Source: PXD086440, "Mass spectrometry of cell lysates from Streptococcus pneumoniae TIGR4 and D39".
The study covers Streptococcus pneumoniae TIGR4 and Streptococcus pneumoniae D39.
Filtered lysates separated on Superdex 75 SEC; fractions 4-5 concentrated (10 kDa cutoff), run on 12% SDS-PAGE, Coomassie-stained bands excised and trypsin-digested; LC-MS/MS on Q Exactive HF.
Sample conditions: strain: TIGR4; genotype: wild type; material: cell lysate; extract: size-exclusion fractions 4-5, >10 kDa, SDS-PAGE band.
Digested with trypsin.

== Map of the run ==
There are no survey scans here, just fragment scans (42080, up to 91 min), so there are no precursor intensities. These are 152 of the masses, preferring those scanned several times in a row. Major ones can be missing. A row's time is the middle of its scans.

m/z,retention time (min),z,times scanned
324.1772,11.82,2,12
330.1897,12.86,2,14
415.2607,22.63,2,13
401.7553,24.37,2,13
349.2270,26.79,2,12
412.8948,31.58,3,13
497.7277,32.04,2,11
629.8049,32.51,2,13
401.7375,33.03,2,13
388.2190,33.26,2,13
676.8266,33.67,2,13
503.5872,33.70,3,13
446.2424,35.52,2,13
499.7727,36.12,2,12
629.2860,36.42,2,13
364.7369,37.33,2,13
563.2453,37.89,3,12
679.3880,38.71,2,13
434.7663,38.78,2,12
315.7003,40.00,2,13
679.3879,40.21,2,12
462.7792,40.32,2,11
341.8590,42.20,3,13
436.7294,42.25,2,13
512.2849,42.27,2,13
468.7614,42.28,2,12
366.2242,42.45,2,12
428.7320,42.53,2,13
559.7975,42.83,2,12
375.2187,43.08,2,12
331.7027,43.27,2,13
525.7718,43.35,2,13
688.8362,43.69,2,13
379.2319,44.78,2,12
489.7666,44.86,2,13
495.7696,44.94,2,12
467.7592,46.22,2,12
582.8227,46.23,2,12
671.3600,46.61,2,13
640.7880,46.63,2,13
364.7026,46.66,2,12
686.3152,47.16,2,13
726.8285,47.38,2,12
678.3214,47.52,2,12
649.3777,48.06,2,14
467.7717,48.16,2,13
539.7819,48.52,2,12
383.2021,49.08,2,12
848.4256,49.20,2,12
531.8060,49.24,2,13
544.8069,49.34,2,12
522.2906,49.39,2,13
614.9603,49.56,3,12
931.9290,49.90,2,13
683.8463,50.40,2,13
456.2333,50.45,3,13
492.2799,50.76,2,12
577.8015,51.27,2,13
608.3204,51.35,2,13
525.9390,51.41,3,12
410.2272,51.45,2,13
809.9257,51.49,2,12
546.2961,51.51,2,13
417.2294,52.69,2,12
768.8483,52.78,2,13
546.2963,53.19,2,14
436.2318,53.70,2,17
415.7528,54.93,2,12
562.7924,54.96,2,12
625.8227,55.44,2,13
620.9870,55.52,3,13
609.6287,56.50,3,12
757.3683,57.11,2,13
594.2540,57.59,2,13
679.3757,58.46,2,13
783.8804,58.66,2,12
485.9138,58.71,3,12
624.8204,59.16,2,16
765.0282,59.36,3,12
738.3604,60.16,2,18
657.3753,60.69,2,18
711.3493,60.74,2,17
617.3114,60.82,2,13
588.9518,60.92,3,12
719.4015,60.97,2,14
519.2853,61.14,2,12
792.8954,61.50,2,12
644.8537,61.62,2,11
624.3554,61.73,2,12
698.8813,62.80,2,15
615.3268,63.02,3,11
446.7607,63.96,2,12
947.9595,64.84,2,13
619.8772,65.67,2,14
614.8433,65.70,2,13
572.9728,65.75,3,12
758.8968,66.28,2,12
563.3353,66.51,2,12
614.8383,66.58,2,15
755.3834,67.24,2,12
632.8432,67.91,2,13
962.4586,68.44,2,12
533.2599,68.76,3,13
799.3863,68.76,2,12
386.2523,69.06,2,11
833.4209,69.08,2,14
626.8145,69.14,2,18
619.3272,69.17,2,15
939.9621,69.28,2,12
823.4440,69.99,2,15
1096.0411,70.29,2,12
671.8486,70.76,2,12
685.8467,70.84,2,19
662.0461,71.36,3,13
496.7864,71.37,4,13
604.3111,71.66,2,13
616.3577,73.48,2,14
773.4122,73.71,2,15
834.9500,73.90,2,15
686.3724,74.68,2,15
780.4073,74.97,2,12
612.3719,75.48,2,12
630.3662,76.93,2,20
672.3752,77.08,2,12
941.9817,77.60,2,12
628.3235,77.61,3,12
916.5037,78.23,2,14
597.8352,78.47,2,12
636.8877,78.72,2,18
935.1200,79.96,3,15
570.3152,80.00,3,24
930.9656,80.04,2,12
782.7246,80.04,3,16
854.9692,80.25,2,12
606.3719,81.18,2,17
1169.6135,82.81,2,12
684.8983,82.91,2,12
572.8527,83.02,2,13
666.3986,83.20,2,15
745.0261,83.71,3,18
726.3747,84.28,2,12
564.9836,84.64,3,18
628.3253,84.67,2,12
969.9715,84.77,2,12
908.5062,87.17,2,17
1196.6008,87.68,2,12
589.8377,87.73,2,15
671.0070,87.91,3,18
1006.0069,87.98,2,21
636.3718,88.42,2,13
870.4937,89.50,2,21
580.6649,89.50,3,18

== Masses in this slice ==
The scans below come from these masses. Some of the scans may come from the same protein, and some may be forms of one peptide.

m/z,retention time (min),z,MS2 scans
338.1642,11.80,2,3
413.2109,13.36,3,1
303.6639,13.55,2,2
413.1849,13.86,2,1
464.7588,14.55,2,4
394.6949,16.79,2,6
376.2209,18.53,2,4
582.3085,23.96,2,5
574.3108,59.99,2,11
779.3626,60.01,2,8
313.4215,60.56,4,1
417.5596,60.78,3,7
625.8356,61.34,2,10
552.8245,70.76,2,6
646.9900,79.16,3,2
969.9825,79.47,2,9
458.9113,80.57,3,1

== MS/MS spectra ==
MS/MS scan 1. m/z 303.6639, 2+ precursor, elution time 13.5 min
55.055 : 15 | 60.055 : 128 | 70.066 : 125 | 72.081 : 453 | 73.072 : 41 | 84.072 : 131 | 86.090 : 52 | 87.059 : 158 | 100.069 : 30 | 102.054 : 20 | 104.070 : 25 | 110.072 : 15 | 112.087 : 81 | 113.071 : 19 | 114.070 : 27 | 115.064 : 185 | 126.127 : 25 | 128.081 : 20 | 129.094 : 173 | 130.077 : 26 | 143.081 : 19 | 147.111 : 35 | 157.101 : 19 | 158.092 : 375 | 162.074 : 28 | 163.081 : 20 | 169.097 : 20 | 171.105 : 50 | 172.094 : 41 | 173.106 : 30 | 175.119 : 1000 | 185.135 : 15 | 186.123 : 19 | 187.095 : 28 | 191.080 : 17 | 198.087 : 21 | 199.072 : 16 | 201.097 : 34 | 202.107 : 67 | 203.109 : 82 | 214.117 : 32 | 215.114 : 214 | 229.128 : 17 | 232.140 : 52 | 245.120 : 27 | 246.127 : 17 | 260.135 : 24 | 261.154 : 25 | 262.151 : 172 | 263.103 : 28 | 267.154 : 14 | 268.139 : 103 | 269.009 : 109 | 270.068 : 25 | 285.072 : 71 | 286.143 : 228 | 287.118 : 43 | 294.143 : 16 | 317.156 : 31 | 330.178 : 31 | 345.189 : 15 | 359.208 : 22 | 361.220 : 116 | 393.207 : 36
Ion assignments: nothing assigned
Top hit: unidentified

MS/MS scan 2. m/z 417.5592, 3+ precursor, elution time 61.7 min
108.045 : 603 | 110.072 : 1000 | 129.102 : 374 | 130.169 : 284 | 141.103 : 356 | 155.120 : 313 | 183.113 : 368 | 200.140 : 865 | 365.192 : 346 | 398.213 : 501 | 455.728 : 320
Ion assignments: 398.21 y3 +NHK | 455.73 y7²⁺ | 129.10 y1-H2O | 200.14 a2 | 365.19 HIN internal | 110.07 imm. H
Top hit: NLIDFHINHK (60%)
Protein: Bifunctional protein GlmU (glmU, Q04KU2), if the peptide is right

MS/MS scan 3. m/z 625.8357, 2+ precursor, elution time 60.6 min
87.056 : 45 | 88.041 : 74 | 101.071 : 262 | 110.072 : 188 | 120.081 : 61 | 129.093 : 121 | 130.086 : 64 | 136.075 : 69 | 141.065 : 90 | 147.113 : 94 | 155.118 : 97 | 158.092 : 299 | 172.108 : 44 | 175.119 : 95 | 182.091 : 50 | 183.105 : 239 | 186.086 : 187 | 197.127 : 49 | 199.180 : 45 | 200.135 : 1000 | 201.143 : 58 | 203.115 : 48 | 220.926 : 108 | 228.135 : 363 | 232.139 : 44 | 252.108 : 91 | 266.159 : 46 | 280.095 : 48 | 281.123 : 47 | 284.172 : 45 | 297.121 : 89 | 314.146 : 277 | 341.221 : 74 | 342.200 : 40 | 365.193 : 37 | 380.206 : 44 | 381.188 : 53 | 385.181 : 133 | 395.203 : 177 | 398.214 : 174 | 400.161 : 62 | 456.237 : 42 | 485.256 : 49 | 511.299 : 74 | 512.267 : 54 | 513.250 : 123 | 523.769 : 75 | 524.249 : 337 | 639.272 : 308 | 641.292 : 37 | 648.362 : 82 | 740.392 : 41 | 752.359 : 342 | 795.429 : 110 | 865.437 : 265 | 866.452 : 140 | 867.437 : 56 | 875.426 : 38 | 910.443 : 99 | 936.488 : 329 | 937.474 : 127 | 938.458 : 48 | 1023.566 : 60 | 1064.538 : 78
Ion assignments: 147.11 y1 +K | 284.17 y2 +H | 398.21 y3 +N | 511.30 y4 +I | 648.36 y5 +H | 795.43 y6 +F | 910.44 y7 +D | 512.27 y8²⁺ +I | 228.14 b2 +NL | 341.22 b3 +I | 456.24 b4 +D | 130.09 y1-NH3 | 266.16 y2-H2O | 380.21 y3-H2O | 381.19 y3-NH3 | 87.06 a1 | 88.04 imm. D | 110.07 imm. H | 120.08 imm. F
Top hit: NLIDFHINHK (99%)
Protein: Bifunctional protein GlmU (glmU, Q04KU2)

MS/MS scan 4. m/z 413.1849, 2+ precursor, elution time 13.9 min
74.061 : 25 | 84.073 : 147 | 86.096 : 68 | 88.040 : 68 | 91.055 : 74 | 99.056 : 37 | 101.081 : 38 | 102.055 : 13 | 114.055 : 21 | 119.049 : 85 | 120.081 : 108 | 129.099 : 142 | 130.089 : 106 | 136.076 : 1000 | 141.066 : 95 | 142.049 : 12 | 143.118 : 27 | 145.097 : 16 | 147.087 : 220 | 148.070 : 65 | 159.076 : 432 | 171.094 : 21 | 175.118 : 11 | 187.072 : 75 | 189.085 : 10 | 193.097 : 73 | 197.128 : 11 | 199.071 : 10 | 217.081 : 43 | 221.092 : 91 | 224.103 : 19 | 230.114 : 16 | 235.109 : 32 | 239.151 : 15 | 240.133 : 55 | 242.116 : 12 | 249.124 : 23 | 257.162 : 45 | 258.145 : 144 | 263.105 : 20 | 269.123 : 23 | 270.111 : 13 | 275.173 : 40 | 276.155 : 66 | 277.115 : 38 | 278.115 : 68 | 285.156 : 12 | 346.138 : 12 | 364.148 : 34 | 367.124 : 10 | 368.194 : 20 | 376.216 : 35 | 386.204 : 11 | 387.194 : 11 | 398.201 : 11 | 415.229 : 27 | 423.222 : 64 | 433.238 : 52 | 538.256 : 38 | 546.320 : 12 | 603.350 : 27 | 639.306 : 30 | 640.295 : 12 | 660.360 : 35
Ion assignments: 276.16 y2 +EK | 423.22 y3 +F | 538.26 y4 +D | 639.31 y5 +T | 187.07 b2 +DA | 258.15 y2-H2O | 270.11 b3-H2O | 88.04 a1 | 159.08 a2 | 346.14 TDF-H2O internal | 364.15 TDF internal | 74.06 imm. T | 102.06 imm. E | 120.08 imm. F
Top hit: DATDFEK (95%)
Protein: Bifunctional protein GlmU (glmU, Q04KU2)

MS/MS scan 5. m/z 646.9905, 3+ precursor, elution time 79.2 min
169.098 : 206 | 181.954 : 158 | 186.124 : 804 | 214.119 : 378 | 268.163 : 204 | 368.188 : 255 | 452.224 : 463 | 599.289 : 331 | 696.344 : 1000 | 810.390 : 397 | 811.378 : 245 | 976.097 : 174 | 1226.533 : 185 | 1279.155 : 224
Ion assignments: 452.22 y4 | 599.29 y5 +F | 696.34 y6 +P | 810.39 y7 +N | 1226.53 y11 | 214.12 b2 +NV | 368.19 b4-H2O | 186.12 a2
Top hit: NVATILTAETDNPFGYGR (90%)
Protein: Bifunctional protein GlmU (glmU, Q04KU2)

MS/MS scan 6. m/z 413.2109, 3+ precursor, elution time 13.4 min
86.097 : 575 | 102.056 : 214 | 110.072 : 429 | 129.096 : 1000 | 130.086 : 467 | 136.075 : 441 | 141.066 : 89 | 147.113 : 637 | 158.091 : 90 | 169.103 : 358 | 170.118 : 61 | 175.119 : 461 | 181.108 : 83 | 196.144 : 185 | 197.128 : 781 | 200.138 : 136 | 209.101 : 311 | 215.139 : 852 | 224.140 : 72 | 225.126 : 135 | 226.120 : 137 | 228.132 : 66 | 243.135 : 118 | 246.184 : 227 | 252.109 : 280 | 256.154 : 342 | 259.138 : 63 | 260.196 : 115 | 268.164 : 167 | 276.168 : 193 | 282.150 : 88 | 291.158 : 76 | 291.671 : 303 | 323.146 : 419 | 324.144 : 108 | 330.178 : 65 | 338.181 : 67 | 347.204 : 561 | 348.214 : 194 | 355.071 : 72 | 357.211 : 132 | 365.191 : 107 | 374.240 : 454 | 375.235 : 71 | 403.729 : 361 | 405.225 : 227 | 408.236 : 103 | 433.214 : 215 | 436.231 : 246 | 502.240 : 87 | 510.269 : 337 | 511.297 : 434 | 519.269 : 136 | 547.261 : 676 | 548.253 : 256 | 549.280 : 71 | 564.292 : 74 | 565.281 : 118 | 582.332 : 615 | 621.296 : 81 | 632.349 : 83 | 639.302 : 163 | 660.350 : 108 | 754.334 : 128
Ion assignments: 175.12 y1 +R | 276.17 y2 +T | 347.20 y3 +A | 510.27 y4 +Y | 639.30 y5 +E | 754.33 y6 +D | 158.09 y1-NH3 | 259.14 y2-NH3 | 330.18 y3-NH3 | 621.30 y5-H2O | 433.21 y7-NH3²⁺ | 224.14 b2-H2O | 225.13 b2-NH3 | 338.18 b3-H2O | 291.16 b5-H2O²⁺ | 86.10 imm. L/I | 102.06 imm. E | 136.08 imm. Y
Top hit: QINKDEYATR (99%)
Protein: Bifunctional protein GlmU (glmU, Q04KU2)

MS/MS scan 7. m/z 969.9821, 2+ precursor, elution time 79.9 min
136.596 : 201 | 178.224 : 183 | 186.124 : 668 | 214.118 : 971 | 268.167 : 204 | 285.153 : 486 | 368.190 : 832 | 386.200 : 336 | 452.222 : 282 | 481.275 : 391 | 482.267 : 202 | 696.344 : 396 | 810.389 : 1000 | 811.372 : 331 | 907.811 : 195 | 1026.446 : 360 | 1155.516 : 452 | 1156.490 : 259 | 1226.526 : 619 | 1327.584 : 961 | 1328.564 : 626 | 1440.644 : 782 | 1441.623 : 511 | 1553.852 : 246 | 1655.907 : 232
The same neutral mass as scan 5, in a different charge state. Recurring here: that scan's b2, y4, y6, y7 and y11.
Ion assignments: 452.22 y4 | 696.34 y6 +PF | 810.39 y7 +N | 1026.45 y9 +TD | 1155.52 y10 +E | 1226.53 y11 +A | 1327.58 y12 +T | 1440.64 y13 +L | 214.12 b2 +NV | 285.15 b3 +A | 386.20 b4 +T | 368.19 b4-H2O | 481.28 b5-H2O | 482.27 b5-NH3 | 186.12 a2
Top hit: NVATILTAETDNPFGYGR (99%)
Protein: Bifunctional protein GlmU (glmU, Q04KU2)

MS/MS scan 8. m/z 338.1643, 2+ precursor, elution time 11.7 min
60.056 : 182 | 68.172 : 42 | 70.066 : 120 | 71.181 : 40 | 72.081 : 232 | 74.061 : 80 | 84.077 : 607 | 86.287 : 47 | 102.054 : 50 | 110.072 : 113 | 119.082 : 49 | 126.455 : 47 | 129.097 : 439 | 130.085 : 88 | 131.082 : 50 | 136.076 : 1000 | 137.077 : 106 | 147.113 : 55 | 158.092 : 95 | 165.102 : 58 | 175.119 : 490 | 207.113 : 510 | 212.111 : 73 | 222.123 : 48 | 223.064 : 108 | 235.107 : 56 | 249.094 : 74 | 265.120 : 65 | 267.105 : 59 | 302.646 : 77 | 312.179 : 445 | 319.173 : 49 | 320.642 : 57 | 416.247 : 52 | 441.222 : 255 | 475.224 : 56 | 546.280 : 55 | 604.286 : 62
Ion assignments: nothing assigned
Top hit: unknown

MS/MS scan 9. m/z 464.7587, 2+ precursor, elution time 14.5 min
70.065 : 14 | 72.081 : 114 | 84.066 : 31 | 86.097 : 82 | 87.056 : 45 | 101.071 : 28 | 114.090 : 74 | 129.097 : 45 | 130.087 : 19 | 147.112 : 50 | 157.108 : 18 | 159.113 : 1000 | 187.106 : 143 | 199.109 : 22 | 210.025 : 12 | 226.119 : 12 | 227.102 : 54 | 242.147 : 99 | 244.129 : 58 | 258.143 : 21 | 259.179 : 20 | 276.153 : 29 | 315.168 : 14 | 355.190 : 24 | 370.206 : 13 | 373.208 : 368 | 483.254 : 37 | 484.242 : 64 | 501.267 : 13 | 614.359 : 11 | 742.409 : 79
Ion assignments: 147.11 y1 +K | 276.15 y2 +E | 373.21 y3 +P | 501.27 y4 +Q | 614.36 y5 +I | 742.41 y7 +GA | 187.11 b2 +SV | 244.13 b3 +G | 315.17 b4 +A | 130.09 y1-NH3 | 258.14 y2-H2O | 483.25 y4-H2O | 484.24 y4-NH3 | 226.12 b3-H2O | 159.11 a2 | 199.11 PE-CO internal | 227.10 PE internal | 370.21 GAIQ internal | 70.07 imm. P | 72.08 imm. V | 86.10 imm. L/I | 101.07 imm. Q
Top hit: SVGAIQPEK (99%)
Protein: Bifunctional protein GlmU (glmU, Q04KU2)

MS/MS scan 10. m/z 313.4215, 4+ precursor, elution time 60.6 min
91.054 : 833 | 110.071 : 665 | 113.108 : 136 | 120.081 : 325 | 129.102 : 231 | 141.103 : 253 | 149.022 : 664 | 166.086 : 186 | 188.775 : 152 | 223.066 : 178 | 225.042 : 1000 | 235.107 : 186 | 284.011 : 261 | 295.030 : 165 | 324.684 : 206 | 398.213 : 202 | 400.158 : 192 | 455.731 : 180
Ion assignments: 398.21 y3 +NHK | 324.68 y5²⁺ +HI | 455.73 y7²⁺ +DF | 129.10 y1-H2O | 400.16 DFH internal | 110.07 imm. H | 120.08 imm. F
Top hit: NLIDFHINHK (90%)
Protein: Bifunctional protein GlmU (glmU, Q04KU2)

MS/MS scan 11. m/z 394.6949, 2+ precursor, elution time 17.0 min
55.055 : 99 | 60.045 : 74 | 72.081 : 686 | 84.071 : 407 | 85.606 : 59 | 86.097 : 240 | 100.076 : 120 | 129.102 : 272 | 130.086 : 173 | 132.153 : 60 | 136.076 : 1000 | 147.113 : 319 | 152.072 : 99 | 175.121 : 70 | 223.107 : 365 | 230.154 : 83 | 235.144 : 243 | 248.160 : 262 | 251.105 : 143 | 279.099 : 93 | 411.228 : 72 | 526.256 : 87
Ion assignments: nothing assigned
Top hit: unassigned

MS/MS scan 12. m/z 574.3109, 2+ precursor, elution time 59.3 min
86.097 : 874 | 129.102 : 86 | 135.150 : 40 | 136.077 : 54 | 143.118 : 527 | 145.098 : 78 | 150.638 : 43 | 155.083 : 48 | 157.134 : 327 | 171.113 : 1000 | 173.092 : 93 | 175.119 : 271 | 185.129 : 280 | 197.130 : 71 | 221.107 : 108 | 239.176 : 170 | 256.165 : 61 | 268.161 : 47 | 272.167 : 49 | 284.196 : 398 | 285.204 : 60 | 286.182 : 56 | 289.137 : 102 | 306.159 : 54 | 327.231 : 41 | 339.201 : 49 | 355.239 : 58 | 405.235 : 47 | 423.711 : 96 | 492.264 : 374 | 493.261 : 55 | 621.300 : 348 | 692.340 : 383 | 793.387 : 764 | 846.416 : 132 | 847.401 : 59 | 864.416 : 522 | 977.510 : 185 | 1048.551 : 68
Ion assignments: 175.12 y1 +R | 306.16 y2 +M | 492.26 y4 +SV | 621.30 y5 +E | 692.34 y6 +A | 793.39 y7 +T | 864.42 y8 +A | 977.51 y9 +L | 1048.55 y10 +A | 171.11 b2 +VA | 284.20 b3 +L | 355.24 b4 +A | 289.14 y2-NH3 | 846.42 y8-H2O | 847.40 y8-NH3 | 423.71 y8-H2O²⁺ | 143.12 a2 | 145.10 AT-CO internal | 155.08 AT-H2O internal | 157.13 AL-CO internal | 173.09 AT internal | 185.13 AL internal | 256.17 ALA internal | 86.10 imm. L/I
Top hit: VALATAESVMR (99%)
Protein: Bifunctional protein GlmU (glmU, Q04KU2)

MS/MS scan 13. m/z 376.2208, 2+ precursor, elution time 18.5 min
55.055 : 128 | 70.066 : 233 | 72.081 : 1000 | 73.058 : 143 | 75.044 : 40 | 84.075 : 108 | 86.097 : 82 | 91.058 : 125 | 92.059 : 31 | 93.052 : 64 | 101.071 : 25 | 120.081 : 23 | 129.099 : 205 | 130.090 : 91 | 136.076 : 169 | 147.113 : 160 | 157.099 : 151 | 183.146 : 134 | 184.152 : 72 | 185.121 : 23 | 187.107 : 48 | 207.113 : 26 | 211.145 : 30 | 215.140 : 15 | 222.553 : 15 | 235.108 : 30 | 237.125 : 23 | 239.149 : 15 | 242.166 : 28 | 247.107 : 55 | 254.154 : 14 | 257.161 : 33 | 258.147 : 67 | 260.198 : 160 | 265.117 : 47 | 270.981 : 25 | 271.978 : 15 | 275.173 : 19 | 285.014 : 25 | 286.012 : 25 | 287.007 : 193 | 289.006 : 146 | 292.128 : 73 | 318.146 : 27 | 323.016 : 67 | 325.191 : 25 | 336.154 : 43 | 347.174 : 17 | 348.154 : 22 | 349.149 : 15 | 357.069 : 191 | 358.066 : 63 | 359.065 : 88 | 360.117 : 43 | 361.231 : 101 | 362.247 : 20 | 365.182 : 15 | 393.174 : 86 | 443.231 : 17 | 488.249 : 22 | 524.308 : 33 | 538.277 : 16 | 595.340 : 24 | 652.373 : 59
Ion assignments: 147.11 y1 +K | 260.20 y2 +L | 524.31 y4 +YT | 595.34 y5 +A | 652.37 y6 +G | 157.10 b2 +VG | 292.13 GAY internal | 318.15 AYT-H2O internal | 336.15 AYT internal | 72.08 imm. V | 86.10 imm. L/I | 136.08 imm. Y
Top hit: VGAYTLK (98%)
Protein: Bifunctional protein GlmU (glmU, Q04KU2)

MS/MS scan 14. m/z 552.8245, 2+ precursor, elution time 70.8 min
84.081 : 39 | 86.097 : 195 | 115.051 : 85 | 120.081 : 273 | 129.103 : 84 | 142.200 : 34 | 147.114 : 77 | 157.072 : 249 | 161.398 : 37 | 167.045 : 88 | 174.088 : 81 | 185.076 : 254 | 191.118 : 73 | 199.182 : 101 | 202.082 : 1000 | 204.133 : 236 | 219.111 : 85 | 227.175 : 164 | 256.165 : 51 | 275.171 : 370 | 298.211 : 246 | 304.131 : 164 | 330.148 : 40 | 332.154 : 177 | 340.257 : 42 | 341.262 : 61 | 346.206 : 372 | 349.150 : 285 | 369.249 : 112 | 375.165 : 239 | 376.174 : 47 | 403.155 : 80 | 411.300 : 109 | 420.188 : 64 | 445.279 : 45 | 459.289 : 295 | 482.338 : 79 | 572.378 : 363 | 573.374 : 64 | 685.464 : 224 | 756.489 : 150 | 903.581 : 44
Ion assignments: 147.11 y1 +K | 204.13 y2 +G | 275.17 y3 +A | 346.21 y4 +A | 459.29 y5 +L | 572.38 y6 +I | 685.46 y7 +I | 756.49 y8 +A | 903.58 y9 +F | 202.08 b2 +SN | 349.15 b3 +F | 420.19 b4 +A | 129.10 y1-H2O | 403.16 b4-NH3 | 174.09 a2 | 191.12 FA-CO internal | 199.18 II-CO internal | 219.11 FA internal | 227.18 II internal | 256.17 LAA internal | 298.21 AII internal | 340.26 IIL internal | 369.25 ILAA internal | 445.28 FAII internal | 84.08 imm. K-NH3 | 86.10 imm. L/I | 120.08 imm. F
Top hit: SNFAIILAAGK (99%)
Protein: Bifunctional protein GlmU (glmU, Q04KU2)

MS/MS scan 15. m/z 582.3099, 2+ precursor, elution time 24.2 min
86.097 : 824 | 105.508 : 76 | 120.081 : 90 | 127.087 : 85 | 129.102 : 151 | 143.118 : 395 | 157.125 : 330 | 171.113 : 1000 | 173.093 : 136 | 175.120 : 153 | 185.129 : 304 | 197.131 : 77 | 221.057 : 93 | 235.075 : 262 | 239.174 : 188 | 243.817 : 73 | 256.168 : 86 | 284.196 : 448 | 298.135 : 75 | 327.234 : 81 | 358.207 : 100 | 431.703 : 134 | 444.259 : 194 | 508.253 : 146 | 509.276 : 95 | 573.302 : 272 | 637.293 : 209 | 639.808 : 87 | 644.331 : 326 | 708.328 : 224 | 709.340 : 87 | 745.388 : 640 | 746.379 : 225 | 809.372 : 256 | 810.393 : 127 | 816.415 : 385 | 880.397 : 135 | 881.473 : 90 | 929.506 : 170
Against scan 12, this peptide measures about 16.00 Da heavier. The peaks in common include that scan's b2, b3 and y1. Moved by the same mass: scan 12's y4 to 508.25, y5 to 637.29, y6 to 708.33, y7 to 809.37.
Ion assignments: 175.12 y1 +R | 508.25 y4 +SVM[Oxidation] | 637.29 y5 +E | 708.33 y6 +A | 809.37 y7 +T | 171.11 b2 +VA | 284.20 b3 +L | 644.33 y6-CH4SO | 816.42 y8-CH4SO | 431.70 y8-H2O²⁺ | 929.51 y9-CH4SO | 143.12 a2 | 573.30 p-H2O²⁺ | 173.09 AT internal | 185.13 AL internal | 86.10 imm. L/I
Top hit: VALATAESVM[Oxidation]R (99%)
Protein: Bifunctional protein GlmU (glmU, Q04KU2)

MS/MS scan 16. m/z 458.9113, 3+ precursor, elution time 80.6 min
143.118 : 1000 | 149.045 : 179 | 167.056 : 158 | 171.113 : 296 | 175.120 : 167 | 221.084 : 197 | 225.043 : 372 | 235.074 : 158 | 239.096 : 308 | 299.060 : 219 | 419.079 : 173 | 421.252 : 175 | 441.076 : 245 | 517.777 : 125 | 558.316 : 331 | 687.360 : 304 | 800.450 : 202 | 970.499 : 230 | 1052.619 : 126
Ion assignments: 175.12 y1 +R | 558.32 y4 +HVF | 687.36 y5 +E | 800.45 y6 +L | 171.11 b2 +VA | 143.12 a2 | 235.07 SM[Oxidation] internal
Top hit: VAGISM[Oxidation]LEHVFR (99%)
Protein: Bifunctional protein GlmU (glmU, Q04KU2)

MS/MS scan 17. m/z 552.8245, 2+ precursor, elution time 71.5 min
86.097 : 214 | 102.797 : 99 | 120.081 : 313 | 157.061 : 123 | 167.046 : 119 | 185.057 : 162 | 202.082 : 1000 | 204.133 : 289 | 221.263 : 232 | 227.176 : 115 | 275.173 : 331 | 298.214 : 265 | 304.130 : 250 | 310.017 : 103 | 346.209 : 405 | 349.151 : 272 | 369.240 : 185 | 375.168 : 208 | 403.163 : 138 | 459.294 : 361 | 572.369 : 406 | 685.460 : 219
The same precursor as scan 14. Recurring here: that scan's b2, b3, y2, y3, y4, y5, y6 and y7.
Ion assignments: 204.13 y2 +GK | 275.17 y3 +A | 346.21 y4 +A | 459.29 y5 +L | 572.37 y6 +I | 685.46 y7 +I | 202.08 b2 +SN | 349.15 b3 +F | 185.06 b2-NH3 | 403.16 b4-NH3 | 227.18 II internal | 298.21 AII internal | 86.10 imm. L/I | 120.08 imm. F
Top hit: SNFAIILAAGK (99%)
Protein: Bifunctional protein GlmU (glmU, Q04KU2)

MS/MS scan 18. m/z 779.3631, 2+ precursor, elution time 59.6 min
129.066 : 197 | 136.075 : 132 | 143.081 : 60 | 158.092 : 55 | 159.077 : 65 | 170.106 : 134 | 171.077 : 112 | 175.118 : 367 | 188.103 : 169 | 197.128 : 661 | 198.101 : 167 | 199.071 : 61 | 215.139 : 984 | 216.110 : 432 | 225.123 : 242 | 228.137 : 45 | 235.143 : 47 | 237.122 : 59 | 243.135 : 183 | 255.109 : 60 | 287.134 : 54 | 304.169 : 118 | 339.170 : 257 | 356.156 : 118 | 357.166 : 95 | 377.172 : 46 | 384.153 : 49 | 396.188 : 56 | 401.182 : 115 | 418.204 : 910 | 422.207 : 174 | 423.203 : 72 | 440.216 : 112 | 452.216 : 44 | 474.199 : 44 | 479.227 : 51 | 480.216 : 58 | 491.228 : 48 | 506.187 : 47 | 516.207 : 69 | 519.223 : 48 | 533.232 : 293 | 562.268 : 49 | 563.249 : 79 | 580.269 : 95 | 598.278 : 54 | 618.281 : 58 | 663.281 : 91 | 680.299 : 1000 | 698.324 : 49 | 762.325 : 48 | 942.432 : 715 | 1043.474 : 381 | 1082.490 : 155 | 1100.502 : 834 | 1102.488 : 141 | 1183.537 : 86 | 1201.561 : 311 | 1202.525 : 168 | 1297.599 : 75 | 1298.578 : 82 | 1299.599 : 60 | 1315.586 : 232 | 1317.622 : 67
Ion assignments: 175.12 y1 +R | 418.20 y3 +NE | 533.23 y4 +D | 680.30 y5 +F | 942.43 y7 +YV | 1043.47 y8 +T | 1100.50 y9 +G | 1201.56 y10 +T | 1315.59 y11 +N | 243.14 b2 +EI | 158.09 y1-NH3 | 287.13 y2-NH3 | 401.18 y3-NH3 | 516.21 y4-NH3 | 663.28 y5-NH3 | 1082.49 y9-H2O | 1183.54 y10-H2O | 1297.60 y11-H2O | 1298.58 y11-NH3 | 225.12 b2-H2O | 339.17 b3-H2O | 440.22 b4-H2O | 598.28 b6-H2O | 762.33 b7-NH3 | 215.14 a2 | 159.08 TG internal | 506.19 FDNE internal | 136.08 imm. Y
Top hit: EINTGTYVFDNER (99%)
Protein: Bifunctional protein GlmU (glmU, Q04KU2)

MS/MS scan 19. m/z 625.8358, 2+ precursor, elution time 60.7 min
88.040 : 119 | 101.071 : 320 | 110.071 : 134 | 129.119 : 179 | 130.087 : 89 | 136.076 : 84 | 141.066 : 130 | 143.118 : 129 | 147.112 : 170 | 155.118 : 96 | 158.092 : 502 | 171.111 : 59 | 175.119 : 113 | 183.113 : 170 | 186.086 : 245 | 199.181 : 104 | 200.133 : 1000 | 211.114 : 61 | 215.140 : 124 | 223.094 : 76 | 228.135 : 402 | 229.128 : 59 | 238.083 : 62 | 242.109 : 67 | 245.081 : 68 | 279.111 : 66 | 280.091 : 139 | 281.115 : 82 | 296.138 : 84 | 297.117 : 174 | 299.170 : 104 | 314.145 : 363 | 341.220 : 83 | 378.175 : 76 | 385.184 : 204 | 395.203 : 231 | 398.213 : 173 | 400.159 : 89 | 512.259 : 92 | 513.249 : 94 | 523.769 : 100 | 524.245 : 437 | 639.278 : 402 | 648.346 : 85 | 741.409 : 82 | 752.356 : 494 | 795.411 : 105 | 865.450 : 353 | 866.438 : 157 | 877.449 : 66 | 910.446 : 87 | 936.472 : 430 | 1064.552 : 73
The same precursor as scan 3 and at about the same time. The peaks in common include scan 3's b2, b3, y1, y3, y5, y6 and y7.
Ion assignments: 147.11 y1 +K | 398.21 y3 +NH | 648.35 y5 +HI | 795.41 y6 +F | 910.45 y7 +D | 228.14 b2 +NL | 341.22 b3 +I | 130.09 y1-NH3 | 88.04 imm. D | 110.07 imm. H
Top hit: NLIDFHINHK (90%)
Protein: Bifunctional protein GlmU (glmU, Q04KU2)

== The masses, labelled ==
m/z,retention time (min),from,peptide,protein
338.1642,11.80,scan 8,unknown,-
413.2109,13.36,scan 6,QINKDEYATR,glmU
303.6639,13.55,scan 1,unknown,-
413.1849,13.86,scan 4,DATDFEK,glmU
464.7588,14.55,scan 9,SVGAIQPEK,glmU
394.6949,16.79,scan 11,unknown,-
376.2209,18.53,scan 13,VGAYTLK,glmU
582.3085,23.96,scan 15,VALATAESVM[Oxidation]R,glmU
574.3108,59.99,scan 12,VALATAESVMR,glmU
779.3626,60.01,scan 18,EINTGTYVFDNER,glmU
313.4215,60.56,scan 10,NLIDFHINHK,glmU
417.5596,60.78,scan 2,NLIDFHINHK (uncertain),"glmU, if the peptide is right"
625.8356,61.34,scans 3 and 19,NLIDFHINHK,glmU
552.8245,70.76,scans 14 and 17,SNFAIILAAGK,glmU
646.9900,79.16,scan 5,NVATILTAETDNPFGYGR,glmU
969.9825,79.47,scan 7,NVATILTAETDNPFGYGR,glmU
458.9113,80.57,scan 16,VAGISM[Oxidation]LEHVFR,glmU

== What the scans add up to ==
- Scans 3, 4, 5, 6, 7, 9, 10, 12, 13, 14, 15, 16, 17, 18 and 19: 10 peptides of Bifunctional protein GlmU (glmU, Q04KU2). These scans cover residues 2-12, 27-47, 113-140, 157-163, 167-179, 212-218, 230-240 and 442-451 of its 459 residues. Scan 2 may belong here too.